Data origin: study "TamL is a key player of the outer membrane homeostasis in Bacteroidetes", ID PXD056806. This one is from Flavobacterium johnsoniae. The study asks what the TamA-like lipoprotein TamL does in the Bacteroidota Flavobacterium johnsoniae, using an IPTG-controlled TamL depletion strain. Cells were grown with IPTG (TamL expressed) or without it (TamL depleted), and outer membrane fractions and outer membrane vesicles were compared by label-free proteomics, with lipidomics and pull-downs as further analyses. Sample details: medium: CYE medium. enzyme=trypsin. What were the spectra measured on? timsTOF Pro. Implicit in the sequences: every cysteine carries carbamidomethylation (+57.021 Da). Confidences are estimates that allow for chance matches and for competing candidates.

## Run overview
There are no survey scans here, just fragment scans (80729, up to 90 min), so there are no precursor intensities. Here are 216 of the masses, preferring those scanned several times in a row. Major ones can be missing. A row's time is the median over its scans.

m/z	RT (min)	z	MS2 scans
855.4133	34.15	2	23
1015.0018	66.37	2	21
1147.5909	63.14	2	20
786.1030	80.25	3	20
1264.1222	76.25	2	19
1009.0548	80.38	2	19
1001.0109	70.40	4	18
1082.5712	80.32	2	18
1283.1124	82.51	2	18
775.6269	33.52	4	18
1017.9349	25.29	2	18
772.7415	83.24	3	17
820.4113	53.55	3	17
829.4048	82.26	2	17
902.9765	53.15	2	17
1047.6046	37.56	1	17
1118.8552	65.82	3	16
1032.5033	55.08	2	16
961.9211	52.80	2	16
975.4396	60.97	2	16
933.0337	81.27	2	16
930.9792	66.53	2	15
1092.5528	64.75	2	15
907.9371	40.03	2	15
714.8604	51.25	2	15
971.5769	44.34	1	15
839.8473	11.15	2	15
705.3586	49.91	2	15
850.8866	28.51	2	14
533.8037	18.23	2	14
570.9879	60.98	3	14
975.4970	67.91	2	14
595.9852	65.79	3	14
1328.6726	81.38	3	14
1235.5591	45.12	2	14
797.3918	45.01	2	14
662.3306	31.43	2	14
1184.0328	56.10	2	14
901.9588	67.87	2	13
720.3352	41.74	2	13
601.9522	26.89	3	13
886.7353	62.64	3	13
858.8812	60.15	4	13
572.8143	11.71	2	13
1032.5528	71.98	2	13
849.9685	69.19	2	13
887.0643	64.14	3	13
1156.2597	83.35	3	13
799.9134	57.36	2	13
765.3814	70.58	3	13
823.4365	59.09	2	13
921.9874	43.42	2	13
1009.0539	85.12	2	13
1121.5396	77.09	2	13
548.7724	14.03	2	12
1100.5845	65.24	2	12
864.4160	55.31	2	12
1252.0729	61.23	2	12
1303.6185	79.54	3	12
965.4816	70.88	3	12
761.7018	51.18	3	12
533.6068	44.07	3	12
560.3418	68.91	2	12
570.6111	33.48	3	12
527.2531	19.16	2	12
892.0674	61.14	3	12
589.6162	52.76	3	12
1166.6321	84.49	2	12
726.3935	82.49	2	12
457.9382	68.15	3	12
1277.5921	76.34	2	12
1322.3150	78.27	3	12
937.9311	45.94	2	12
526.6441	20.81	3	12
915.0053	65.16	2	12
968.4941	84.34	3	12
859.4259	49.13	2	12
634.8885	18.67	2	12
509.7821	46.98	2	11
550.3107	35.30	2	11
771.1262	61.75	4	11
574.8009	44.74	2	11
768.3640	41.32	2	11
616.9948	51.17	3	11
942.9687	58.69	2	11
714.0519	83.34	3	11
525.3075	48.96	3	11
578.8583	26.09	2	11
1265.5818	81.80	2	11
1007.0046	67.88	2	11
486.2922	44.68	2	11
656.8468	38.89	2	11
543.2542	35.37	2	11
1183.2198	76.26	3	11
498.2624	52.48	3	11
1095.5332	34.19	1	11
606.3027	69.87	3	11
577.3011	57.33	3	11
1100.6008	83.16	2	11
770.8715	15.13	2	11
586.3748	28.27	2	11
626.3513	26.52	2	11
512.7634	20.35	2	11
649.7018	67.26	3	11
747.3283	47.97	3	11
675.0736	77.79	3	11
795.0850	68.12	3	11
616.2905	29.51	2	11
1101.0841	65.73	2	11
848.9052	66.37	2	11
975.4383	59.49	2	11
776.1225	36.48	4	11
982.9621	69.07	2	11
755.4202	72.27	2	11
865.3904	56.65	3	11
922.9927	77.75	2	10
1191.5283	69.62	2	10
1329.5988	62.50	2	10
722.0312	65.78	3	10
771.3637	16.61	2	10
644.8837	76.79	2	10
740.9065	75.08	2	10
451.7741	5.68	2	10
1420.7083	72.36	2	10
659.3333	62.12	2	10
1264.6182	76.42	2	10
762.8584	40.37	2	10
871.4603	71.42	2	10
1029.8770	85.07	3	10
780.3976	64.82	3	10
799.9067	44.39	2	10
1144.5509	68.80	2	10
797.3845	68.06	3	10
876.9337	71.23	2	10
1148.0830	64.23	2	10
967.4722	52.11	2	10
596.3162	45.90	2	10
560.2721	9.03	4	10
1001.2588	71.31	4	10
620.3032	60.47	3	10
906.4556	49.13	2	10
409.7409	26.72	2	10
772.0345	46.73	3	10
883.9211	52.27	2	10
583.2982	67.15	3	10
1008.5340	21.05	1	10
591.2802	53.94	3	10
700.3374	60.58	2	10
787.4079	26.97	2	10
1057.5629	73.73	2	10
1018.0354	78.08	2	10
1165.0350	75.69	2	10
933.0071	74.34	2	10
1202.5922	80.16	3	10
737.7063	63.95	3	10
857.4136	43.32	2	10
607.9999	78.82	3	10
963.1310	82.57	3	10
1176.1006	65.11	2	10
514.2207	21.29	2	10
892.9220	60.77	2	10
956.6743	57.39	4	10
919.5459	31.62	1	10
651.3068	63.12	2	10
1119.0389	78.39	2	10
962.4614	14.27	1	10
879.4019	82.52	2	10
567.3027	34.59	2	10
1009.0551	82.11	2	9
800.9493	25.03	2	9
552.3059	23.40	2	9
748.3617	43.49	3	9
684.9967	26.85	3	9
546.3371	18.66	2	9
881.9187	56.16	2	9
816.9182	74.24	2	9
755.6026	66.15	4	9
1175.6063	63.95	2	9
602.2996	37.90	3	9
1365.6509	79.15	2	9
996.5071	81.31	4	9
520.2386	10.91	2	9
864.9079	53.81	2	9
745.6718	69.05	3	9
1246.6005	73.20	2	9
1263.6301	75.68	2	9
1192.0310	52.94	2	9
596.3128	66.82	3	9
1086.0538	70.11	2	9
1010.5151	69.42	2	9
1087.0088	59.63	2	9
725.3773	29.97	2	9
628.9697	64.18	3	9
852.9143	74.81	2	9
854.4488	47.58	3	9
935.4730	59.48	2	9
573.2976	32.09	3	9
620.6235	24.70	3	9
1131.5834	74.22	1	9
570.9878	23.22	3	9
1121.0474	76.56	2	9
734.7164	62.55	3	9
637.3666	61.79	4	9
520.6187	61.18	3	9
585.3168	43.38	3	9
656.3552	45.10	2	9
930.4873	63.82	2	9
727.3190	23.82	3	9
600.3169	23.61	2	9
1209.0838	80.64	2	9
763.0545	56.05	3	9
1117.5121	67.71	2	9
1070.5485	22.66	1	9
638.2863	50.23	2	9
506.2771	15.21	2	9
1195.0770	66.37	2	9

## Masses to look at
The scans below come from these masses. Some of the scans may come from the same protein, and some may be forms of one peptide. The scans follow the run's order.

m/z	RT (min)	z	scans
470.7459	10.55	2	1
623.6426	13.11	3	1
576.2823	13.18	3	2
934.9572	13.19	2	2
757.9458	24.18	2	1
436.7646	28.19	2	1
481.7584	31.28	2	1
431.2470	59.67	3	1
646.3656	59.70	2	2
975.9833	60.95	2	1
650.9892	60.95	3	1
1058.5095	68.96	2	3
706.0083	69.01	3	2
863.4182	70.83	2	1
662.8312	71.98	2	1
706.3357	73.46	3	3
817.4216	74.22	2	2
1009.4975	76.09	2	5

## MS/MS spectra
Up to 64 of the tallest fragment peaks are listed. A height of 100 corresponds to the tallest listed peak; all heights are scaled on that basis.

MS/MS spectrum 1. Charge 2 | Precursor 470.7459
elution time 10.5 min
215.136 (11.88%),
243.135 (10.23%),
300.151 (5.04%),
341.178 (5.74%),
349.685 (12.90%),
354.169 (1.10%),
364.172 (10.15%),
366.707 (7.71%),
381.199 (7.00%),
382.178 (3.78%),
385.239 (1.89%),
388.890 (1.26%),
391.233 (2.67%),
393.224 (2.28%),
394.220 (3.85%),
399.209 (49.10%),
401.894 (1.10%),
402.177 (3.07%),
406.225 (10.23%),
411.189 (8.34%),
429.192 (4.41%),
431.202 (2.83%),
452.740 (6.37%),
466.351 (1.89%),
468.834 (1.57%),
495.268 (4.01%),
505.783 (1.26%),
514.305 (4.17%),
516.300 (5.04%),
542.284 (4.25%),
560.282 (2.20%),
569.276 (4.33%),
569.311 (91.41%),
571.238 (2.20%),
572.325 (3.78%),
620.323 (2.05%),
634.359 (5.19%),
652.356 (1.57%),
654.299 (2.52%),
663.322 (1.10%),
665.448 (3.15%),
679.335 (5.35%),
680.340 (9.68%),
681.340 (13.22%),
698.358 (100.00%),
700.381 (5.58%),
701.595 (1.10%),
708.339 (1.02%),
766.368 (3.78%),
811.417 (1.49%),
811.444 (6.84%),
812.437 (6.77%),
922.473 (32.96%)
Putative peptide: ELEGIHSR
Reliability: 0.99
Interpreted peaks:
215.136 (11.88%) a2,
243.135 (10.23%) b2,
300.151 (5.04%) ?,
341.178 (5.74%) ?,
349.685 (12.90%) y6 2+,
354.169 (1.10%) b3-H2O,
364.172 (10.15%) ?,
366.707 (7.71%) ?,
381.199 (7.00%) y3-H2O,
382.178 (3.78%) y3-NH3,
385.239 (1.89%) ?,
388.890 (1.26%) ?,
391.233 (2.67%) ?,
393.224 (2.28%) ?,
394.220 (3.85%) ?,
399.209 (49.10%) y3,
401.894 (1.10%) ?,
402.177 (3.07%) ?,
406.225 (10.23%) y7 2+,
411.189 (8.34%) b4-H2O,
429.192 (4.41%) b4,
431.202 (2.83%) ?,
452.740 (6.37%) ?,
466.351 (1.89%) ?,
468.834 (1.57%) ?,
495.268 (4.01%) y4-NH3,
505.783 (1.26%) ?,
514.305 (4.17%) ?,
516.300 (5.04%) ?,
542.284 (4.25%) b5,
560.282 (2.20%) ?,
569.276 (4.33%) ?,
569.311 (91.41%) y5,
571.238 (2.20%) ?,
572.325 (3.78%) ?,
620.323 (2.05%) ?,
634.359 (5.19%) ?,
652.356 (1.57%) ?,
654.299 (2.52%) ?,
663.322 (1.10%) ?,
665.448 (3.15%) ?,
679.335 (5.35%) b6,
680.340 (9.68%) y6-H2O,
681.340 (13.22%) y6-NH3,
698.358 (100.00%) y6,
700.381 (5.58%) ?,
701.595 (1.10%) ?,
708.339 (1.02%) ?,
766.368 (3.78%) b7,
811.417 (1.49%) ?,
811.444 (6.84%) y7,
812.437 (6.77%) ?,
922.473 (32.96%) ?

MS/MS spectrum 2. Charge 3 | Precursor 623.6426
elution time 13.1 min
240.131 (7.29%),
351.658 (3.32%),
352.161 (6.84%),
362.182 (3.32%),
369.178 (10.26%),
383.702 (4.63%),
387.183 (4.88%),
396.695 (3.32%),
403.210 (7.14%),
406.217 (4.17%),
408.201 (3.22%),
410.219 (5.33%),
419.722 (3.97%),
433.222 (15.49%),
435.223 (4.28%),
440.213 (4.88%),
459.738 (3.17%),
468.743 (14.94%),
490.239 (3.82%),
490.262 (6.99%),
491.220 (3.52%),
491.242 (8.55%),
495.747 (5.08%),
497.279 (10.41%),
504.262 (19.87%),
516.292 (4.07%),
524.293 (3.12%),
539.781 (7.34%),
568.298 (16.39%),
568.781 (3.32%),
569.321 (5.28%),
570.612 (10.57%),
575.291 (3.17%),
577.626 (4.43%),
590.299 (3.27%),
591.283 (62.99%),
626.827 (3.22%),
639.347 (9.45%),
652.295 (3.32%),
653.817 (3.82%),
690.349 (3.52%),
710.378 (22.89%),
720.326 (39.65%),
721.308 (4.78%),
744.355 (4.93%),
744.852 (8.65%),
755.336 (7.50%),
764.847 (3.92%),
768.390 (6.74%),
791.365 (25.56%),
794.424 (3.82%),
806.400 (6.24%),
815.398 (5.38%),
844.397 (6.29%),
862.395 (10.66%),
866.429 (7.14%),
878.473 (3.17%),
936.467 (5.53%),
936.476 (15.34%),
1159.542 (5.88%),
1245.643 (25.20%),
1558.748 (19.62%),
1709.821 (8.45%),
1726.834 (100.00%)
Putative peptide: AAPAAEKAPEAAAETSNGGR
Reliability: 0.99
Interpreted peaks:
240.131 (7.29%) b3,
351.658 (3.32%) y7-H2O 2+,
352.161 (6.84%) ?,
362.182 (3.32%) ?,
369.178 (10.26%) internal PAAE,
383.702 (4.63%) ?,
387.183 (4.88%) y8-H2O 2+,
396.695 (3.32%) ?,
403.210 (7.14%) y4,
406.217 (4.17%) ?,
408.201 (3.22%) ?,
410.219 (5.33%) ?,
419.722 (3.97%) ?,
433.222 (15.49%) ?,
435.223 (4.28%) ?,
440.213 (4.88%) internal PEAAA,
459.738 (3.17%) b10-H2O 2+,
468.743 (14.94%) b10 2+,
490.239 (3.82%) y5,
490.262 (6.99%) ?,
491.220 (3.52%) ?,
491.242 (8.55%) ?,
495.747 (5.08%) b11-NH3 2+,
497.279 (10.41%) ?,
504.262 (19.87%) b11 2+,
516.292 (4.07%) ?,
524.293 (3.12%) ?,
539.781 (7.34%) b12 2+,
568.298 (16.39%) ?,
568.781 (3.32%) ?,
569.321 (5.28%) ?,
570.612 (10.57%) ?,
575.291 (3.17%) b13 2+,
577.626 (4.43%) ?,
590.299 (3.27%) ?,
591.283 (62.99%) y6,
626.827 (3.22%) ?,
639.347 (9.45%) b7,
652.295 (3.32%) ?,
653.817 (3.82%) ?,
690.349 (3.52%) b15 2+,
710.378 (22.89%) b8,
720.326 (39.65%) y7,
721.308 (4.78%) ?,
744.355 (4.93%) y15 2+,
744.852 (8.65%) y15 2+ iso1,
755.336 (7.50%) ?,
764.847 (3.92%) ?,
768.390 (6.74%) ?,
791.365 (25.56%) y8,
794.424 (3.82%) ?,
806.400 (6.24%) y17-H2O 2+,
815.398 (5.38%) y17 2+,
844.397 (6.29%) y9-H2O,
862.395 (10.66%) y9,
866.429 (7.14%) ?,
878.473 (3.17%) ?,
936.467 (5.53%) ?,
936.476 (15.34%) b10,
1159.542 (5.88%) y12,
1245.643 (25.20%) ?,
1558.748 (19.62%) y16,
1709.821 (8.45%) y18-NH3,
1726.834 (100.00%) y18

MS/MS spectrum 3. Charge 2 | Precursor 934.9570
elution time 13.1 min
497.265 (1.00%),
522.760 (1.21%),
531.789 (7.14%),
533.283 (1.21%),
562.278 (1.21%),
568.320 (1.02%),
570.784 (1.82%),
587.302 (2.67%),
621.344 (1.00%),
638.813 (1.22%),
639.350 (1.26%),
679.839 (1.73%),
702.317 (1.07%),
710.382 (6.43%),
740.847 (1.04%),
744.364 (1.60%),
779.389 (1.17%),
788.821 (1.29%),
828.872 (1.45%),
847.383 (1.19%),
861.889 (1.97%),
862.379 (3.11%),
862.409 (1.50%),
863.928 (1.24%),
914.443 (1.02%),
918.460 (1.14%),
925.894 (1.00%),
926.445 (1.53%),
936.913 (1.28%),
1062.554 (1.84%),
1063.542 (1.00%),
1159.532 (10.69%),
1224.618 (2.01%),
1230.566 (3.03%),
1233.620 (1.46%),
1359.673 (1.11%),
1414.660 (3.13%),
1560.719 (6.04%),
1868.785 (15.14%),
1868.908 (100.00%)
The same neutral mass as scan 2, at another charge and at about the same time. Shared peaks include that scan's b7, b8, y9, y12 and y15 2+.
Putative peptide: AAPAAEKAPEAAAETSNGGR
Reliability: 0.90
Interpreted peaks:
497.265 (1.00%) ?,
522.760 (1.21%) ?,
531.789 (7.14%) ?,
533.283 (1.21%) ?,
562.278 (1.21%) ?,
568.320 (1.02%) ?,
570.784 (1.82%) ?,
587.302 (2.67%) ?,
621.344 (1.00%) b7-H2O,
638.813 (1.22%) ?,
639.350 (1.26%) b7,
679.839 (1.73%) y14 2+,
702.317 (1.07%) y7-H2O,
710.382 (6.43%) b8,
740.847 (1.04%) ?,
744.364 (1.60%) y15 2+,
779.389 (1.17%) ?,
788.821 (1.29%) ?,
828.872 (1.45%) ?,
847.383 (1.19%) ?,
861.889 (1.97%) ?,
862.379 (3.11%) ?,
862.409 (1.50%) y9,
863.928 (1.24%) y18 2+,
914.443 (1.02%) ?,
918.460 (1.14%) b10-H2O,
925.894 (1.00%) ?,
926.445 (1.53%) parent-NH3 2+,
936.913 (1.28%) ?,
1062.554 (1.84%) ?,
1063.542 (1.00%) ?,
1159.532 (10.69%) y12,
1224.618 (2.01%) ?,
1230.566 (3.03%) y13,
1233.620 (1.46%) ?,
1359.673 (1.11%) ?,
1414.660 (3.13%) ?,
1560.719 (6.04%) ?,
1868.785 (15.14%) ?,
1868.908 (100.00%) parent

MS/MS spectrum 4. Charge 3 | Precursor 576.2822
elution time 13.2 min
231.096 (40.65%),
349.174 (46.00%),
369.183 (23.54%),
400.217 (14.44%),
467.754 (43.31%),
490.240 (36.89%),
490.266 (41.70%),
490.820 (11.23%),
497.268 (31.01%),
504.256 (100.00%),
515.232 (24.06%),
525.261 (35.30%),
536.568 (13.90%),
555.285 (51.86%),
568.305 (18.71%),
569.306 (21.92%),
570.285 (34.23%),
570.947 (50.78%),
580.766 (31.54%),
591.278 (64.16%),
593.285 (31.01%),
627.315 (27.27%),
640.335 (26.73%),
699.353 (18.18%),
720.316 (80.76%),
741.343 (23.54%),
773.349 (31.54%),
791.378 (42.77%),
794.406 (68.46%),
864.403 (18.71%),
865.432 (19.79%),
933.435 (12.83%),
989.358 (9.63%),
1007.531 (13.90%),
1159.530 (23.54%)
Compared with scan 3, the neutral mass is about 142.07 Da lighter. The peaks in common include scan 3's y12. Shifted by that mass: that scan's b7 to 497.268 (b5 here), b8 to 568.305 (b6 here).
Putative peptide: PAAEKAPEAAAETSNGGR
Reliability: 0.99
Interpreted peaks:
231.096 (40.65%) internal ET,
349.174 (46.00%) ?,
369.183 (23.54%) b4,
400.217 (14.44%) internal AAEK,
467.754 (43.31%) ?,
490.240 (36.89%) y5,
490.266 (41.70%) ?,
490.820 (11.23%) ?,
497.268 (31.01%) b5,
504.256 (100.00%) b11 2+,
515.232 (24.06%) ?,
525.261 (35.30%) ?,
536.568 (13.90%) ?,
555.285 (51.86%) ?,
568.305 (18.71%) b6,
569.306 (21.92%) ?,
570.285 (34.23%) parent-H2O 3+,
570.947 (50.78%) ?,
580.766 (31.54%) ?,
591.278 (64.16%) y6,
593.285 (31.01%) ?,
627.315 (27.27%) ?,
640.335 (26.73%) ?,
699.353 (18.18%) ?,
720.316 (80.76%) y7,
741.343 (23.54%) ?,
773.349 (31.54%) y8-H2O,
791.378 (42.77%) y8,
794.406 (68.46%) b8,
864.403 (18.71%) ?,
865.432 (19.79%) b9,
933.435 (12.83%) y10,
989.358 (9.63%) ?,
1007.531 (13.90%) b11,
1159.530 (23.54%) y12

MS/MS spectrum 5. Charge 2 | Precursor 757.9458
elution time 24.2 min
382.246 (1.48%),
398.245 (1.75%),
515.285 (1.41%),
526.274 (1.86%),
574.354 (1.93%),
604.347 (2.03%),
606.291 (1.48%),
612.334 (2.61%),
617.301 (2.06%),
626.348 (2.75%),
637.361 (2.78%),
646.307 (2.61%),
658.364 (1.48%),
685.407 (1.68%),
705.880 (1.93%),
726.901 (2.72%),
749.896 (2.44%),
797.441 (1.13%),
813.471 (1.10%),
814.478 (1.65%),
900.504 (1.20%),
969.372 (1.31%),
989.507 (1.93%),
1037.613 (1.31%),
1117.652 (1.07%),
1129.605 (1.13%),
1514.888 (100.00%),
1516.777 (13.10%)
Putative peptide: KIASDKGIQLSQVK
Reliability: 0.90
Interpreted peaks:
382.246 (1.48%) b4-H2O,
398.245 (1.75%) b8-H2O 2+,
515.285 (1.41%) b5,
526.274 (1.86%) ?,
574.354 (1.93%) y5,
604.347 (2.03%) ?,
606.291 (1.48%) ?,
612.334 (2.61%) ?,
617.301 (2.06%) ?,
626.348 (2.75%) b6-NH3,
637.361 (2.78%) y12 2+,
646.307 (2.61%) ?,
658.364 (1.48%) ?,
685.407 (1.68%) ?,
705.880 (1.93%) ?,
726.901 (2.72%) ?,
749.896 (2.44%) ?,
797.441 (1.13%) ?,
813.471 (1.10%) b8,
814.478 (1.65%) ?,
900.504 (1.20%) ?,
969.372 (1.31%) ?,
989.507 (1.93%) ?,
1037.613 (1.31%) b10-NH3,
1117.652 (1.07%) ?,
1129.605 (1.13%) ?,
1514.888 (100.00%) parent,
1516.777 (13.10%) ?

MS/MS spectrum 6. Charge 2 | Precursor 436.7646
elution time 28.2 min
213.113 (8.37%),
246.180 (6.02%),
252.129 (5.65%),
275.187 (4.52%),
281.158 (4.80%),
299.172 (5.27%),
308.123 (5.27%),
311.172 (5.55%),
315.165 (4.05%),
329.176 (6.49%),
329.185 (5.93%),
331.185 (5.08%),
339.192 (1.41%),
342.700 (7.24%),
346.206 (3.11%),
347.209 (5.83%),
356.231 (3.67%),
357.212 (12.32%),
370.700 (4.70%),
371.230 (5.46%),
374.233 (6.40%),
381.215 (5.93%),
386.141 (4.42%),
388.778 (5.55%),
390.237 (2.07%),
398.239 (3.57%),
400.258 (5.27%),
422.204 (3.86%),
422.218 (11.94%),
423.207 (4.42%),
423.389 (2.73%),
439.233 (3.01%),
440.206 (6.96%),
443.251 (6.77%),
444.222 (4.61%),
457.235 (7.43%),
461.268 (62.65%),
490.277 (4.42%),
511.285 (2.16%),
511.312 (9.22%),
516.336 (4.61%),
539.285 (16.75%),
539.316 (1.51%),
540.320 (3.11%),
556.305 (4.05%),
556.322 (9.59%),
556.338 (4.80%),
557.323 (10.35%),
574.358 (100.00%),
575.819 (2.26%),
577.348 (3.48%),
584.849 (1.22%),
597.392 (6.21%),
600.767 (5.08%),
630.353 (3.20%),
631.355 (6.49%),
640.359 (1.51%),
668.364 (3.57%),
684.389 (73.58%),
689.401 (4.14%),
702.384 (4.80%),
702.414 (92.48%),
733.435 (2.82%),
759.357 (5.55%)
Putative peptide: GIQLSQVK
Reliability: 0.99
Interpreted peaks:
213.113 (8.37%) ?,
246.180 (6.02%) y2,
252.129 (5.65%) ?,
275.187 (4.52%) ?,
281.158 (4.80%) b3-H2O,
299.172 (5.27%) b3,
308.123 (5.27%) ?,
311.172 (5.55%) ?,
315.165 (4.05%) internal SQV,
329.176 (6.49%) ?,
329.185 (5.93%) ?,
331.185 (5.08%) ?,
339.192 (1.41%) ?,
342.700 (7.24%) y6-H2O 2+,
346.206 (3.11%) ?,
347.209 (5.83%) ?,
356.231 (3.67%) y3-H2O,
357.212 (12.32%) y3-NH3,
370.700 (4.70%) ?,
371.230 (5.46%) ?,
374.233 (6.40%) y3,
381.215 (5.93%) ?,
386.141 (4.42%) ?,
388.778 (5.55%) ?,
390.237 (2.07%) ?,
398.239 (3.57%) ?,
400.258 (5.27%) ?,
422.204 (3.86%) ?,
422.218 (11.94%) ?,
423.207 (4.42%) ?,
423.389 (2.73%) ?,
439.233 (3.01%) ?,
440.206 (6.96%) ?,
443.251 (6.77%) ?,
444.222 (4.61%) ?,
457.235 (7.43%) ?,
461.268 (62.65%) y4,
490.277 (4.42%) ?,
511.285 (2.16%) ?,
511.312 (9.22%) ?,
516.336 (4.61%) ?,
539.285 (16.75%) ?,
539.316 (1.51%) ?,
540.320 (3.11%) ?,
556.305 (4.05%) ?,
556.322 (9.59%) ?,
556.338 (4.80%) y5-H2O,
557.323 (10.35%) y5-NH3,
574.358 (100.00%) y5,
575.819 (2.26%) ?,
577.348 (3.48%) ?,
584.849 (1.22%) ?,
597.392 (6.21%) ?,
600.767 (5.08%) ?,
630.353 (3.20%) ?,
631.355 (6.49%) ?,
640.359 (1.51%) ?,
668.364 (3.57%) ?,
684.389 (73.58%) ?,
689.401 (4.14%) ?,
702.384 (4.80%) ?,
702.414 (92.48%) y6,
733.435 (2.82%) ?,
759.357 (5.55%) ?

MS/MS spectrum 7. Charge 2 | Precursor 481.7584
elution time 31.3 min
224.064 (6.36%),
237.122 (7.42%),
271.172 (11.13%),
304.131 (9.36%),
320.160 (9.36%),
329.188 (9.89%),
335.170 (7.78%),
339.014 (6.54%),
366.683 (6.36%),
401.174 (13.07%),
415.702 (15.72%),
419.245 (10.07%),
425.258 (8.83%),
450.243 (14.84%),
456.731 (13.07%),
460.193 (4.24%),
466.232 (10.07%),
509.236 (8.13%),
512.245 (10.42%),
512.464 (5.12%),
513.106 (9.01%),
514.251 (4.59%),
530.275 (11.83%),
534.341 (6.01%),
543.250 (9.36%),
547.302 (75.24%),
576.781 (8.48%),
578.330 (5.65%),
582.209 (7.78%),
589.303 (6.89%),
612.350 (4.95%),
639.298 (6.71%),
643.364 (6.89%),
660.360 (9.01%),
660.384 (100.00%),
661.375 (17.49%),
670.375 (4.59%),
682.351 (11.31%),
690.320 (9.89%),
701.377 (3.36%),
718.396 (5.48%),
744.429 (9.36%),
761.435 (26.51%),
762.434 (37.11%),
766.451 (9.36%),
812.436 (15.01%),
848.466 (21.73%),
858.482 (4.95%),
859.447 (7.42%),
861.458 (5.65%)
Putative peptide: NSTIQMIR
Reliability: 0.99
Interpreted peaks:
224.064 (6.36%) ?,
237.122 (7.42%) ?,
271.172 (11.13%) ?,
304.131 (9.36%) ?,
320.160 (9.36%) ?,
329.188 (9.89%) ?,
335.170 (7.78%) ?,
339.014 (6.54%) ?,
366.683 (6.36%) ?,
401.174 (13.07%) ?,
415.702 (15.72%) ?,
419.245 (10.07%) y3,
425.258 (8.83%) ?,
450.243 (14.84%) ?,
456.731 (13.07%) ?,
460.193 (4.24%) ?,
466.232 (10.07%) ?,
509.236 (8.13%) ?,
512.245 (10.42%) ?,
512.464 (5.12%) ?,
513.106 (9.01%) ?,
514.251 (4.59%) ?,
530.275 (11.83%) y4-NH3,
534.341 (6.01%) ?,
543.250 (9.36%) ?,
547.302 (75.24%) y4,
576.781 (8.48%) ?,
578.330 (5.65%) ?,
582.209 (7.78%) ?,
589.303 (6.89%) ?,
612.350 (4.95%) ?,
639.298 (6.71%) ?,
643.364 (6.89%) y5-NH3,
660.360 (9.01%) ?,
660.384 (100.00%) y5,
661.375 (17.49%) ?,
670.375 (4.59%) ?,
682.351 (11.31%) ?,
690.320 (9.89%) ?,
701.377 (3.36%) ?,
718.396 (5.48%) ?,
744.429 (9.36%) ?,
761.435 (26.51%) y6,
762.434 (37.11%) ?,
766.451 (9.36%) ?,
812.436 (15.01%) ?,
848.466 (21.73%) y7,
858.482 (4.95%) ?,
859.447 (7.42%) ?,
861.458 (5.65%) ?

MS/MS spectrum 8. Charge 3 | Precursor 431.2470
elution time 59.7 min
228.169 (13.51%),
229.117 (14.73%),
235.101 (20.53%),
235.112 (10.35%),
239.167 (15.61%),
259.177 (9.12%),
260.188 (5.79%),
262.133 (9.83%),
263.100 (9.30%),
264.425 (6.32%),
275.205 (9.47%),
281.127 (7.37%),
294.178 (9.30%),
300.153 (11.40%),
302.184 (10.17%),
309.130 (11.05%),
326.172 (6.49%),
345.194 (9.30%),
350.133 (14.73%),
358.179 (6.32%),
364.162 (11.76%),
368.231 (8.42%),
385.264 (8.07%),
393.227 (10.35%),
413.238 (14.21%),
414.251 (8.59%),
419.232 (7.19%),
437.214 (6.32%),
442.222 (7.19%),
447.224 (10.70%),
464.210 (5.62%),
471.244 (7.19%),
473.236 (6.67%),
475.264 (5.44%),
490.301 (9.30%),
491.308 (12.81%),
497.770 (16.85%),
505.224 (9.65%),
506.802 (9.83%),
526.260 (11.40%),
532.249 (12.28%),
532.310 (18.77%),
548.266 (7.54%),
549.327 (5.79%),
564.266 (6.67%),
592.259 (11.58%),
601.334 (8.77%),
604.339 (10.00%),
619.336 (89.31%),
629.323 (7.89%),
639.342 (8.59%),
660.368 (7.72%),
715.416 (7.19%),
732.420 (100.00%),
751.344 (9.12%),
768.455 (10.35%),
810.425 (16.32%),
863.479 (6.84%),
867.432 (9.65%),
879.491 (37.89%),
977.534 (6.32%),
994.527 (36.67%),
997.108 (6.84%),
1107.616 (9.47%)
Putative peptide: IALDFLESQKK
Reliability: 0.99
Interpreted peaks:
228.169 (13.51%) ?,
229.117 (14.73%) ?,
235.101 (20.53%) ?,
235.112 (10.35%) ?,
239.167 (15.61%) ?,
259.177 (9.12%) ?,
260.188 (5.79%) ?,
262.133 (9.83%) ?,
263.100 (9.30%) ?,
264.425 (6.32%) ?,
275.205 (9.47%) y2,
281.127 (7.37%) ?,
294.178 (9.30%) ?,
300.153 (11.40%) internal ALD,
302.184 (10.17%) ?,
309.130 (11.05%) ?,
326.172 (6.49%) ?,
345.194 (9.30%) ?,
350.133 (14.73%) ?,
358.179 (6.32%) ?,
364.162 (11.76%) ?,
368.231 (8.42%) ?,
385.264 (8.07%) ?,
393.227 (10.35%) ?,
413.238 (14.21%) b4,
414.251 (8.59%) ?,
419.232 (7.19%) ?,
437.214 (6.32%) ?,
442.222 (7.19%) ?,
447.224 (10.70%) internal ALDF,
464.210 (5.62%) ?,
471.244 (7.19%) ?,
473.236 (6.67%) internal ESQK,
475.264 (5.44%) ?,
490.301 (9.30%) y4,
491.308 (12.81%) ?,
497.770 (16.85%) y8 2+,
505.224 (9.65%) ?,
506.802 (9.83%) ?,
526.260 (11.40%) ?,
532.249 (12.28%) ?,
532.310 (18.77%) ?,
548.266 (7.54%) ?,
549.327 (5.79%) ?,
564.266 (6.67%) ?,
592.259 (11.58%) ?,
601.334 (8.77%) y5-H2O,
604.339 (10.00%) ?,
619.336 (89.31%) y5,
629.323 (7.89%) ?,
639.342 (8.59%) ?,
660.368 (7.72%) ?,
715.416 (7.19%) ?,
732.420 (100.00%) y6,
751.344 (9.12%) ?,
768.455 (10.35%) ?,
810.425 (16.32%) ?,
863.479 (6.84%) ?,
867.432 (9.65%) ?,
879.491 (37.89%) y7,
977.534 (6.32%) ?,
994.527 (36.67%) y8,
997.108 (6.84%) ?,
1107.616 (9.47%) y9

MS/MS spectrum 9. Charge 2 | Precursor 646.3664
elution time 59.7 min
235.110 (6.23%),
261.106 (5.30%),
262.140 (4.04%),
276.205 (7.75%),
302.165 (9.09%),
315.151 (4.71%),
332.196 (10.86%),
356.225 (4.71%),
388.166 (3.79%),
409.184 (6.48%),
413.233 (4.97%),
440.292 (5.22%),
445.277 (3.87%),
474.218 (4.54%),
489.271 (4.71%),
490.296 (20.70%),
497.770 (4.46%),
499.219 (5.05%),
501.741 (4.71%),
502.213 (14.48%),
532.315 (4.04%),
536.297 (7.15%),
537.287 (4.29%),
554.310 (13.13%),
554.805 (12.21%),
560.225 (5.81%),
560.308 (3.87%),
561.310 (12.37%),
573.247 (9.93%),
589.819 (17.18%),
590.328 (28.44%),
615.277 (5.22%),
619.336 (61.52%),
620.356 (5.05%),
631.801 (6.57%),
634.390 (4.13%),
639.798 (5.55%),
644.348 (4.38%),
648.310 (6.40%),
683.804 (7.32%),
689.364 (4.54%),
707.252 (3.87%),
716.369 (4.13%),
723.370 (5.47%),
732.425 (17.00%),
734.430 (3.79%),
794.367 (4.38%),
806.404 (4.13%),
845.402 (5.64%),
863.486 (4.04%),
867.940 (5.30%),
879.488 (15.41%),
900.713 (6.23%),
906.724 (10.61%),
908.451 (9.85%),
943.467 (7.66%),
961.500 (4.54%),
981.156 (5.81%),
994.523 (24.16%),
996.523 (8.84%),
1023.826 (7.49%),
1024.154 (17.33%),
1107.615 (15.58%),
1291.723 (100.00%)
Same neutral mass as scan 8, in a different charge state and at about the same time. Recurring here: that scan's b4, y4, y5, y6, y7, y8, y8 2+ and y9.
Putative peptide: IALDFLESQKK
Reliability: 0.99
Interpreted peaks:
235.110 (6.23%) ?,
261.106 (5.30%) ?,
262.140 (4.04%) ?,
276.205 (7.75%) ?,
302.165 (9.09%) ?,
315.151 (4.71%) ?,
332.196 (10.86%) ?,
356.225 (4.71%) ?,
388.166 (3.79%) ?,
409.184 (6.48%) ?,
413.233 (4.97%) b4,
440.292 (5.22%) ?,
445.277 (3.87%) ?,
474.218 (4.54%) ?,
489.271 (4.71%) internal LDFL,
490.296 (20.70%) y4,
497.770 (4.46%) y8 2+,
499.219 (5.05%) ?,
501.741 (4.71%) ?,
502.213 (14.48%) ?,
532.315 (4.04%) a5,
536.297 (7.15%) ?,
537.287 (4.29%) ?,
554.310 (13.13%) y9 2+,
554.805 (12.21%) ?,
560.225 (5.81%) ?,
560.308 (3.87%) b5,
561.310 (12.37%) ?,
573.247 (9.93%) ?,
589.819 (17.18%) y10 2+,
590.328 (28.44%) ?,
615.277 (5.22%) ?,
619.336 (61.52%) y5,
620.356 (5.05%) ?,
631.801 (6.57%) ?,
634.390 (4.13%) ?,
639.798 (5.55%) ?,
644.348 (4.38%) ?,
648.310 (6.40%) ?,
683.804 (7.32%) ?,
689.364 (4.54%) ?,
707.252 (3.87%) ?,
716.369 (4.13%) ?,
723.370 (5.47%) ?,
732.425 (17.00%) y6,
734.430 (3.79%) ?,
794.367 (4.38%) ?,
806.404 (4.13%) ?,
845.402 (5.64%) ?,
863.486 (4.04%) ?,
867.940 (5.30%) ?,
879.488 (15.41%) y7,
900.713 (6.23%) ?,
906.724 (10.61%) ?,
908.451 (9.85%) ?,
943.467 (7.66%) ?,
961.500 (4.54%) ?,
981.156 (5.81%) ?,
994.523 (24.16%) y8,
996.523 (8.84%) ?,
1023.826 (7.49%) ?,
1024.154 (17.33%) ?,
1107.615 (15.58%) y9,
1291.723 (100.00%) parent

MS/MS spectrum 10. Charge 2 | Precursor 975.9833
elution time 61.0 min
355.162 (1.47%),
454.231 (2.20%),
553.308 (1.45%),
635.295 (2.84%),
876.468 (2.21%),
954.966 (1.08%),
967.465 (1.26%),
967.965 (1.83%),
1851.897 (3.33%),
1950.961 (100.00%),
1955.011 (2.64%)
Putative peptide: VPAGEVYTEEIKNSQMR
Reliability: 0.90
Interpreted peaks:
355.162 (1.47%) ?,
454.231 (2.20%) b5,
553.308 (1.45%) ?,
635.295 (2.84%) y5,
876.468 (2.21%) y7,
954.966 (1.08%) ?,
967.465 (1.26%) parent-NH3 2+,
967.965 (1.83%) parent-NH3 2+ iso1,
1851.897 (3.33%) y16,
1950.961 (100.00%) parent,
1955.011 (2.64%) ?

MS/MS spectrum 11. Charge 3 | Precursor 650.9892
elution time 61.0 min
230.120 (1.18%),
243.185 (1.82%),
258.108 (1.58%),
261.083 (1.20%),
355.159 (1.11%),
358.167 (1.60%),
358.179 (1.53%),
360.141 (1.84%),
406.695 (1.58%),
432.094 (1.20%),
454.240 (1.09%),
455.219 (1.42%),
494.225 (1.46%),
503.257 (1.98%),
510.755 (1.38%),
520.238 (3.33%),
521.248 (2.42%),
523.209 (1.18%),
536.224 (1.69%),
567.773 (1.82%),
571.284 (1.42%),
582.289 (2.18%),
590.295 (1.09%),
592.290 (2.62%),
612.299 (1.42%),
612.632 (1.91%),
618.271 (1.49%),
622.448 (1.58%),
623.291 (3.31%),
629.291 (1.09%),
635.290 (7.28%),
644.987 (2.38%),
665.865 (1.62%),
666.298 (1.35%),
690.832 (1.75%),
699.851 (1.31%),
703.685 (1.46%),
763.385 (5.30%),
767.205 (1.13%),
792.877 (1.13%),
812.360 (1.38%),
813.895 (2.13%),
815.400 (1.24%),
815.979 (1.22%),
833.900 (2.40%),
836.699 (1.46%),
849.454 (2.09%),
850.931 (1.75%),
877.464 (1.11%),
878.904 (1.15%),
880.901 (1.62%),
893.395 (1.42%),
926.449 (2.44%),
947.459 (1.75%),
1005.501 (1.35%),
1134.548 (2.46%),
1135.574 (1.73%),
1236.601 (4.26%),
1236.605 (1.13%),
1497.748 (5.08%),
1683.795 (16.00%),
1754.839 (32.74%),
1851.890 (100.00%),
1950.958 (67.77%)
Putative peptide: VPAGEVYTEEIKNSQMR
Reliability: 0.99
Interpreted peaks:
230.120 (1.18%) ?,
243.185 (1.82%) ?,
258.108 (1.58%) internal AGE,
261.083 (1.20%) ?,
355.159 (1.11%) internal PAGE,
358.167 (1.60%) ?,
358.179 (1.53%) ?,
360.141 (1.84%) internal TEE,
406.695 (1.58%) ?,
432.094 (1.20%) ?,
454.240 (1.09%) ?,
455.219 (1.42%) ?,
494.225 (1.46%) ?,
503.257 (1.98%) y8 2+,
510.755 (1.38%) ?,
520.238 (3.33%) ?,
521.248 (2.42%) y4,
523.209 (1.18%) ?,
536.224 (1.69%) ?,
567.773 (1.82%) y9 2+,
571.284 (1.42%) ?,
582.289 (2.18%) ?,
590.295 (1.09%) ?,
592.290 (2.62%) ?,
612.299 (1.42%) ?,
612.632 (1.91%) ?,
618.271 (1.49%) y5-NH3,
622.448 (1.58%) ?,
623.291 (3.31%) ?,
629.291 (1.09%) ?,
635.290 (7.28%) y5,
644.987 (2.38%) parent-H2O 3+,
665.865 (1.62%) ?,
666.298 (1.35%) ?,
690.832 (1.75%) y11-H2O 2+,
699.851 (1.31%) y11 2+,
703.685 (1.46%) ?,
763.385 (5.30%) y6,
767.205 (1.13%) ?,
792.877 (1.13%) ?,
812.360 (1.38%) ?,
813.895 (2.13%) y13 2+,
815.400 (1.24%) ?,
815.979 (1.22%) ?,
833.900 (2.40%) y14-NH3 2+,
836.699 (1.46%) ?,
849.454 (2.09%) ?,
850.931 (1.75%) ?,
877.464 (1.11%) ?,
878.904 (1.15%) ?,
880.901 (1.62%) ?,
893.395 (1.42%) ?,
926.449 (2.44%) y16 2+,
947.459 (1.75%) ?,
1005.501 (1.35%) y8,
1134.548 (2.46%) y9,
1135.574 (1.73%) ?,
1236.601 (4.26%) ?,
1236.605 (1.13%) ?,
1497.748 (5.08%) y12,
1683.795 (16.00%) y14,
1754.839 (32.74%) y15,
1851.890 (100.00%) y16,
1950.958 (67.77%) parent

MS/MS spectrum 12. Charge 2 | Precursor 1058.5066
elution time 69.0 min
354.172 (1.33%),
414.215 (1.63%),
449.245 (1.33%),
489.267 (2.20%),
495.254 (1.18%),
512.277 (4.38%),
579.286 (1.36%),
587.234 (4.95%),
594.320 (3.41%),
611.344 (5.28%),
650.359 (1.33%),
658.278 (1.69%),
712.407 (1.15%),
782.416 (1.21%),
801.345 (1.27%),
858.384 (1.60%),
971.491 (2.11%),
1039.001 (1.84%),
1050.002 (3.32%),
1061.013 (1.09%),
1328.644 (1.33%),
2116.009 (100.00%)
Putative peptide: NGQIVVGNTMMLSLACDHR
Reliability: 0.90
Interpreted peaks:
354.172 (1.33%) ?,
414.215 (1.63%) ?,
449.245 (1.33%) ?,
489.267 (2.20%) ?,
495.254 (1.18%) b5-NH3,
512.277 (4.38%) b5,
579.286 (1.36%) ?,
587.234 (4.95%) y4,
594.320 (3.41%) b6-NH3,
611.344 (5.28%) b6,
650.359 (1.33%) b7-H2O,
658.278 (1.69%) y5,
712.407 (1.15%) ?,
782.416 (1.21%) b8,
801.345 (1.27%) ?,
858.384 (1.60%) y7,
971.491 (2.11%) y8,
1039.001 (1.84%) ?,
1050.002 (3.32%) parent-NH3 2+,
1061.013 (1.09%) ?,
1328.644 (1.33%) b13-NH3,
2116.009 (100.00%) parent

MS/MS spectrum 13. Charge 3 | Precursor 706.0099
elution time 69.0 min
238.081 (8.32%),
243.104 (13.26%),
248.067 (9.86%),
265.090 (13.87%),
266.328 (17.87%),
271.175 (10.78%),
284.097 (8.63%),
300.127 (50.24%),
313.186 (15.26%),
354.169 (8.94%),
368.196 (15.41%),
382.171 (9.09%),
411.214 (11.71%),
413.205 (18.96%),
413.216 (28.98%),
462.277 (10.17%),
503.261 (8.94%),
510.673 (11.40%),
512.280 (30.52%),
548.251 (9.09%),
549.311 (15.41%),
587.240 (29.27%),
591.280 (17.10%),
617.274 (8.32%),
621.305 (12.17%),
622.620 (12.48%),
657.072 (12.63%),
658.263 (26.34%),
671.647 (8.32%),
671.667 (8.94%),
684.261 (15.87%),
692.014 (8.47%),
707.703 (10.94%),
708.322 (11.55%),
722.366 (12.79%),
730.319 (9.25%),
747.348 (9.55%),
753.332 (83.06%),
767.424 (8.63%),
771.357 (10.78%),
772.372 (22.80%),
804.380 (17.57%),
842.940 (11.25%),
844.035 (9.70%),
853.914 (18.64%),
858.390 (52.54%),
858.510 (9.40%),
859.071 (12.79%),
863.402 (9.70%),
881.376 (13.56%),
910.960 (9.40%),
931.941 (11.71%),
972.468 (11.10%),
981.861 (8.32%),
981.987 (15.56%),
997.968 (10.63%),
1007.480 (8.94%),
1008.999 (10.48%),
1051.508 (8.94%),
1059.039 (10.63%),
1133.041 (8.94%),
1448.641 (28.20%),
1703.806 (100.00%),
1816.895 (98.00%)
The same neutral mass as scan 12, at another charge and at about the same time. Shared peaks include scan 12's b5, y4, y5 and y7.
Putative peptide: NGQIVVGNTMMLSLACDHR
Reliability: 0.99
Interpreted peaks:
238.081 (8.32%) ?,
243.104 (13.26%) ?,
248.067 (9.86%) ?,
265.090 (13.87%) ?,
266.328 (17.87%) ?,
271.175 (10.78%) ?,
284.097 (8.63%) ?,
300.127 (50.24%) b3,
313.186 (15.26%) ?,
354.169 (8.94%) ?,
368.196 (15.41%) ?,
382.171 (9.09%) ?,
411.214 (11.71%) ?,
413.205 (18.96%) ?,
413.216 (28.98%) b4,
462.277 (10.17%) ?,
503.261 (8.94%) ?,
510.673 (11.40%) ?,
512.280 (30.52%) b5,
548.251 (9.09%) ?,
549.311 (15.41%) ?,
587.240 (29.27%) y4,
591.280 (17.10%) ?,
617.274 (8.32%) y10 2+,
621.305 (12.17%) ?,
622.620 (12.48%) ?,
657.072 (12.63%) ?,
658.263 (26.34%) y5,
671.647 (8.32%) ?,
671.667 (8.94%) ?,
684.261 (15.87%) ?,
692.014 (8.47%) ?,
707.703 (10.94%) ?,
708.322 (11.55%) ?,
722.366 (12.79%) ?,
730.319 (9.25%) ?,
747.348 (9.55%) ?,
753.332 (83.06%) y13 2+,
767.424 (8.63%) ?,
771.357 (10.78%) y6,
772.372 (22.80%) ?,
804.380 (17.57%) ?,
842.940 (11.25%) ?,
844.035 (9.70%) ?,
853.914 (18.64%) ?,
858.390 (52.54%) y7,
858.510 (9.40%) ?,
859.071 (12.79%) ?,
863.402 (9.70%) ?,
881.376 (13.56%) ?,
910.960 (9.40%) ?,
931.941 (11.71%) ?,
972.468 (11.10%) ?,
981.861 (8.32%) ?,
981.987 (15.56%) ?,
997.968 (10.63%) ?,
1007.480 (8.94%) ?,
1008.999 (10.48%) ?,
1051.508 (8.94%) ?,
1059.039 (10.63%) ?,
1133.041 (8.94%) ?,
1448.641 (28.20%) y12,
1703.806 (100.00%) y15,
1816.895 (98.00%) y16

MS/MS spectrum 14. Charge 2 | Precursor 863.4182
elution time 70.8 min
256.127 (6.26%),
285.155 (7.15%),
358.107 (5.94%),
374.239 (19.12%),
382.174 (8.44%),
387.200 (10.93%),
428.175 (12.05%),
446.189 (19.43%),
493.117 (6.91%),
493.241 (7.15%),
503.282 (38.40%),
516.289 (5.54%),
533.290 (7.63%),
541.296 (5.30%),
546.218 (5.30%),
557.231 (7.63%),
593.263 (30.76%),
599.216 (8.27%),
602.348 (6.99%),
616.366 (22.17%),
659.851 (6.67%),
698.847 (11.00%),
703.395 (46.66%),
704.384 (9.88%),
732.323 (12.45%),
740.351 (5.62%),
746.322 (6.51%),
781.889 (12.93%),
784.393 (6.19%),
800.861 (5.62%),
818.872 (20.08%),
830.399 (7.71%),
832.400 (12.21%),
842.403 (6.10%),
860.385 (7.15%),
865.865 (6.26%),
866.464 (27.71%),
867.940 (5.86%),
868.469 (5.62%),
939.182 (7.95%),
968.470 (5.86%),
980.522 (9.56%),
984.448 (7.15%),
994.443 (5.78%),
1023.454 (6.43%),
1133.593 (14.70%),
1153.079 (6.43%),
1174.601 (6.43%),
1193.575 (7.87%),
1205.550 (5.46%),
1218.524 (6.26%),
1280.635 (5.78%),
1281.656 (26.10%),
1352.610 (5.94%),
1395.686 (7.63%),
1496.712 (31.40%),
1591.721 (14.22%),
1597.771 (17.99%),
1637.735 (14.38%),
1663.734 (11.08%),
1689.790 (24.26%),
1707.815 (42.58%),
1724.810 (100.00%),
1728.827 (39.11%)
Putative peptide: none found

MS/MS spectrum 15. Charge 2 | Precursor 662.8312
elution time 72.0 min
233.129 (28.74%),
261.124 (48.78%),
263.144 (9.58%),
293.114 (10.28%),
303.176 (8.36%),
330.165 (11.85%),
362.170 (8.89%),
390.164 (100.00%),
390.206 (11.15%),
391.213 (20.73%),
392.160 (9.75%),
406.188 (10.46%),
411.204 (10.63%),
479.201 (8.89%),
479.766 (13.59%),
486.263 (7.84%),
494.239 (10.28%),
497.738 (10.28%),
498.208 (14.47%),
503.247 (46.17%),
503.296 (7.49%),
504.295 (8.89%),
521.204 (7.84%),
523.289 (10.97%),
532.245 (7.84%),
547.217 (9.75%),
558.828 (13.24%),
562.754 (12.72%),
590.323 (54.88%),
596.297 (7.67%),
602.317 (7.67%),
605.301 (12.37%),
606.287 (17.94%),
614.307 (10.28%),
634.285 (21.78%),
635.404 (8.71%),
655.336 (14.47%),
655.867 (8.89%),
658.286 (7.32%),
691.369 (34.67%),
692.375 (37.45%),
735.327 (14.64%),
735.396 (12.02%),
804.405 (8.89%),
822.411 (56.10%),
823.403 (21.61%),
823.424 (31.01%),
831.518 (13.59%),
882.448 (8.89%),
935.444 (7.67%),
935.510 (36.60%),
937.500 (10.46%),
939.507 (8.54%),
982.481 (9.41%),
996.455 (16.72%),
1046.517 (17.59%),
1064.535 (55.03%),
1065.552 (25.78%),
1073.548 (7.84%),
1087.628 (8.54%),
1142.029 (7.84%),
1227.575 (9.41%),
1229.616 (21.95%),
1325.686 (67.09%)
Putative peptide: PYEIMTSISQR
Reliability: 0.99
Interpreted peaks:
233.129 (28.74%) a2,
261.124 (48.78%) b2,
263.144 (9.58%) ?,
293.114 (10.28%) internal YE,
303.176 (8.36%) y2,
330.165 (11.85%) ?,
362.170 (8.89%) a3,
390.164 (100.00%) b3,
390.206 (11.15%) y3,
391.213 (20.73%) ?,
392.160 (9.75%) ?,
406.188 (10.46%) ?,
411.204 (10.63%) ?,
479.201 (8.89%) ?,
479.766 (13.59%) ?,
486.263 (7.84%) y4-NH3,
494.239 (10.28%) ?,
497.738 (10.28%) ?,
498.208 (14.47%) ?,
503.247 (46.17%) b4,
503.296 (7.49%) y4,
504.295 (8.89%) ?,
521.204 (7.84%) ?,
523.289 (10.97%) ?,
532.245 (7.84%) ?,
547.217 (9.75%) ?,
558.828 (13.24%) ?,
562.754 (12.72%) ?,
590.323 (54.88%) y5,
596.297 (7.67%) ?,
602.317 (7.67%) ?,
605.301 (12.37%) y10-H2O 2+,
606.287 (17.94%) ?,
614.307 (10.28%) y10 2+,
634.285 (21.78%) b5,
635.404 (8.71%) ?,
655.336 (14.47%) ?,
655.867 (8.89%) ?,
658.286 (7.32%) ?,
691.369 (34.67%) y6,
692.375 (37.45%) ?,
735.327 (14.64%) b6,
735.396 (12.02%) ?,
804.405 (8.89%) y7-H2O,
822.411 (56.10%) y7,
823.403 (21.61%) ?,
823.424 (31.01%) ?,
831.518 (13.59%) ?,
882.448 (8.89%) ?,
935.444 (7.67%) b8,
935.510 (36.60%) y8,
937.500 (10.46%) ?,
939.507 (8.54%) ?,
982.481 (9.41%) ?,
996.455 (16.72%) ?,
1046.517 (17.59%) y9-H2O,
1064.535 (55.03%) y9,
1065.552 (25.78%) ?,
1073.548 (7.84%) ?,
1087.628 (8.54%) ?,
1142.029 (7.84%) ?,
1227.575 (9.41%) ?,
1229.616 (21.95%) ?,
1325.686 (67.09%) ?

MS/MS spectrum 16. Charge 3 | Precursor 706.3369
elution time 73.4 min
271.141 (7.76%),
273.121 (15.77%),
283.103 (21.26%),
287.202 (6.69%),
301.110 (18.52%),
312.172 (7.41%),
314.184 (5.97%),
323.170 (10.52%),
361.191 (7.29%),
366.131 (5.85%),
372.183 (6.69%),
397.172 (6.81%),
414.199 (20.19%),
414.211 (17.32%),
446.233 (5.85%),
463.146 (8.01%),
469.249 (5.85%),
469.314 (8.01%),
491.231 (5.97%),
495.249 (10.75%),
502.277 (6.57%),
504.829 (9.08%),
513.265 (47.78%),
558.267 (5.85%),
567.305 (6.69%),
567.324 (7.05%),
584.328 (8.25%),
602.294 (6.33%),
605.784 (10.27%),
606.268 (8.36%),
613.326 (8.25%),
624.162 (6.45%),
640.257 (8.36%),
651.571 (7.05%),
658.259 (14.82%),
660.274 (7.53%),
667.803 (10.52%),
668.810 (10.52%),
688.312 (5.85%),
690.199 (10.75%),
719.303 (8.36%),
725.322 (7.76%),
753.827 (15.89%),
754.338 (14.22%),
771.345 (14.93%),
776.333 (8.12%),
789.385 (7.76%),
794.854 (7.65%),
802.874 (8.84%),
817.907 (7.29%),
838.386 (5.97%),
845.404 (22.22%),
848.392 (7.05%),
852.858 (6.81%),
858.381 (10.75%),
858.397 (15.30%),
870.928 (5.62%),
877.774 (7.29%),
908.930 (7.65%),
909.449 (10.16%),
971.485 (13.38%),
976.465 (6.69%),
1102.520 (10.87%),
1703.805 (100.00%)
Relative to scan 13, the neutral mass is about 0.98 Da heavier. Recurring here: scan 13's y6, y7 and y15. Shifted by that mass: scan 13's b3 to 301.110, b4 to 414.199, b5 to 513.265.
Putative peptide: N[Deamidated]GQIVVGNTMMLSLACDHR
Reliability: 0.90
Other contenders: NGQ[Deamidated]IVVGNTMMLSLACDHR (0.05)
Interpreted peaks (best match):
271.141 (7.76%) internal VGN,
273.121 (15.77%) a3,
283.103 (21.26%) b3-H2O,
287.202 (6.69%) ?,
301.110 (18.52%) b3,
312.172 (7.41%) y2,
314.184 (5.97%) ?,
323.170 (10.52%) ?,
361.191 (7.29%) ?,
366.131 (5.85%) ?,
372.183 (6.69%) ?,
397.172 (6.81%) b4-NH3,
414.199 (20.19%) b4,
414.211 (17.32%) ?,
446.233 (5.85%) ?,
463.146 (8.01%) ?,
469.249 (5.85%) ?,
469.314 (8.01%) ?,
491.231 (5.97%) ?,
495.249 (10.75%) b5-H2O,
502.277 (6.57%) ?,
504.829 (9.08%) ?,
513.265 (47.78%) b5,
558.267 (5.85%) ?,
567.305 (6.69%) ?,
567.324 (7.05%) ?,
584.328 (8.25%) ?,
602.294 (6.33%) ?,
605.784 (10.27%) ?,
606.268 (8.36%) ?,
613.326 (8.25%) ?,
624.162 (6.45%) ?,
640.257 (8.36%) y5-H2O,
651.571 (7.05%) ?,
658.259 (14.82%) ?,
660.274 (7.53%) ?,
667.803 (10.52%) y11 2+,
668.810 (10.52%) ?,
688.312 (5.85%) ?,
690.199 (10.75%) ?,
719.303 (8.36%) ?,
725.322 (7.76%) ?,
753.827 (15.89%) ?,
754.338 (14.22%) y6-NH3,
771.345 (14.93%) y6,
776.333 (8.12%) ?,
789.385 (7.76%) ?,
794.854 (7.65%) ?,
802.874 (8.84%) y14 2+,
817.907 (7.29%) ?,
838.386 (5.97%) ?,
845.404 (22.22%) ?,
848.392 (7.05%) ?,
852.858 (6.81%) ?,
858.381 (10.75%) y7,
858.397 (15.30%) ?,
870.928 (5.62%) ?,
877.774 (7.29%) ?,
908.930 (7.65%) y16 2+,
909.449 (10.16%) ?,
971.485 (13.38%) y8,
976.465 (6.69%) ?,
1102.520 (10.87%) y9,
1703.805 (100.00%) y15

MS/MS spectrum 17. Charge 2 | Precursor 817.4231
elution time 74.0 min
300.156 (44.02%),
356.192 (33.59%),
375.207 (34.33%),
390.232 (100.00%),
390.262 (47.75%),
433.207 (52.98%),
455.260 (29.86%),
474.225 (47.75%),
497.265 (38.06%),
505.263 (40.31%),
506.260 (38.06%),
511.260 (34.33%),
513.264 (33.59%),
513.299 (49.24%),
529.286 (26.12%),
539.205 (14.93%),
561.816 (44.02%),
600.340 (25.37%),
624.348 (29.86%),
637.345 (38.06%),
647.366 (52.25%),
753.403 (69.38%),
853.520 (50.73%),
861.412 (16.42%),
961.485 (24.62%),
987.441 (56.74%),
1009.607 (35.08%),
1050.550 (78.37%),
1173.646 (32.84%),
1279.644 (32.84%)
Putative peptide: NLQDLGFDLLDDKK
Reliability: 0.90
Interpreted peaks:
300.156 (44.02%) ?,
356.192 (33.59%) b3,
375.207 (34.33%) ?,
390.232 (100.00%) y3,
390.262 (47.75%) ?,
433.207 (52.98%) internal DLGF,
455.260 (29.86%) ?,
474.225 (47.75%) ?,
497.265 (38.06%) y8 2+,
505.263 (40.31%) y4,
506.260 (38.06%) ?,
511.260 (34.33%) ?,
513.264 (33.59%) ?,
513.299 (49.24%) ?,
529.286 (26.12%) ?,
539.205 (14.93%) ?,
561.816 (44.02%) ?,
600.340 (25.37%) y5-H2O,
624.348 (29.86%) ?,
637.345 (38.06%) ?,
647.366 (52.25%) ?,
753.403 (69.38%) ?,
853.520 (50.73%) ?,
861.412 (16.42%) ?,
961.485 (24.62%) ?,
987.441 (56.74%) ?,
1009.607 (35.08%) ?,
1050.550 (78.37%) y9,
1173.646 (32.84%) ?,
1279.644 (32.84%) ?

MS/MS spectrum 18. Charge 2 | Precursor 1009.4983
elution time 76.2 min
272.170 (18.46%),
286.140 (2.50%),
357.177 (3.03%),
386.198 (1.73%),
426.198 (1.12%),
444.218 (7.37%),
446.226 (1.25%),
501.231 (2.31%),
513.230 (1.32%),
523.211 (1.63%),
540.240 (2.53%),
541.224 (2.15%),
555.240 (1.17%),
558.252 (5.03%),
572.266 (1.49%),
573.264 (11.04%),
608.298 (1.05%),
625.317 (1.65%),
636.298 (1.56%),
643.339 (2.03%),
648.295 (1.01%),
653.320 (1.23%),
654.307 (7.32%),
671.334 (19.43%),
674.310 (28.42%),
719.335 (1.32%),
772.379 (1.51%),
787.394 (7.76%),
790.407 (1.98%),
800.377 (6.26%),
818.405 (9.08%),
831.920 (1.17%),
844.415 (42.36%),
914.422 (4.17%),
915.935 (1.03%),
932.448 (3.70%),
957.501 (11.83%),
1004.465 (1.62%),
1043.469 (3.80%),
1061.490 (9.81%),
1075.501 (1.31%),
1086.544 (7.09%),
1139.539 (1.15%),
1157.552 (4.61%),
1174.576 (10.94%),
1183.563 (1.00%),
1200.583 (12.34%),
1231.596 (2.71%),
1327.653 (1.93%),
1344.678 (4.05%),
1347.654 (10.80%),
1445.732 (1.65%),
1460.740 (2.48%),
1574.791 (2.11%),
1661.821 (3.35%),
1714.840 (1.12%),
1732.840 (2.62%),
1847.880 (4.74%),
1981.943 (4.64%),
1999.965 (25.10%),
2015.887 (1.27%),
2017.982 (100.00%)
Putative peptide: not identified

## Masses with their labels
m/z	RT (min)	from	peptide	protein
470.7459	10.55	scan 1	ELEGIHSR	glyQS
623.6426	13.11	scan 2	AAPAAEKAPEAAAETSNGGR	Dihydrolipoamide acetyltransferase component of pyruvate dehydrogenase complex (A5FJN7)
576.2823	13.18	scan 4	PAAEKAPEAAAETSNGGR	Dihydrolipoamide acetyltransferase component of pyruvate dehydrogenase complex (A5FJN7)
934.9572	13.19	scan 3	AAPAAEKAPEAAAETSNGGR	Dihydrolipoamide acetyltransferase component of pyruvate dehydrogenase complex (A5FJN7)
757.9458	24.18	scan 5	KIASDKGIQLSQVK	Dihydrolipoamide acetyltransferase component of pyruvate dehydrogenase complex (A5FJN7)
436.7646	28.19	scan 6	GIQLSQVK	Dihydrolipoamide acetyltransferase component of pyruvate dehydrogenase complex (A5FJN7)
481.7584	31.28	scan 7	NSTIQMIR	Uncharacterized protein (A5FFS7)
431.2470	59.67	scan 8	IALDFLESQKK	Alanine racemase (A5FKC2)
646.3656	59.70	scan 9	IALDFLESQKK	Alanine racemase (A5FKC2)
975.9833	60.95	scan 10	VPAGEVYTEEIKNSQMR	Dihydrolipoamide acetyltransferase component of pyruvate dehydrogenase complex (A5FJN7)
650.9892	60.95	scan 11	VPAGEVYTEEIKNSQMR	Dihydrolipoamide acetyltransferase component of pyruvate dehydrogenase complex (A5FJN7)
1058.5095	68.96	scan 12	NGQIVVGNTMMLSLACDHR	Dihydrolipoamide acetyltransferase component of pyruvate dehydrogenase complex (A5FJN7)
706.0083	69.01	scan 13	NGQIVVGNTMMLSLACDHR	Dihydrolipoamide acetyltransferase component of pyruvate dehydrogenase complex (A5FJN7)
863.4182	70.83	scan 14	not assigned	-
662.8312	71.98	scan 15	PYEIMTSISQR	Alanine racemase (A5FKC2)
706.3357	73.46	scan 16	N[Deamidated]GQIVVGNTMMLSLACDHR (site uncertain)	Dihydrolipoamide acetyltransferase component of pyruvate dehydrogenase complex (A5FJN7)
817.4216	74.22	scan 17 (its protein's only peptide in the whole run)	NLQDLGFDLLDDKK	Transcriptional regulator, AraC family (A0A1M5KQD8) (rests on one peptide)
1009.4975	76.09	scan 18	not assigned	-

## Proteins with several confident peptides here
- Scans 2, 3, 4, 5, 6, 10, 11, 12, 13 and 16: 6 peptides of Dihydrolipoamide acetyltransferase component of pyruvate dehydrogenase complex (Fjoh_1552, A5FJN7). These scans cover residues 229-248, 257-270, 315-331 and 501-519 of its 545 residues.
- Scans 8, 9 and 15: 2 peptides of Alanine racemase (Fjoh_1318, A5FKC2). These scans cover residues 350-360 and 805-815 of its 822 residues.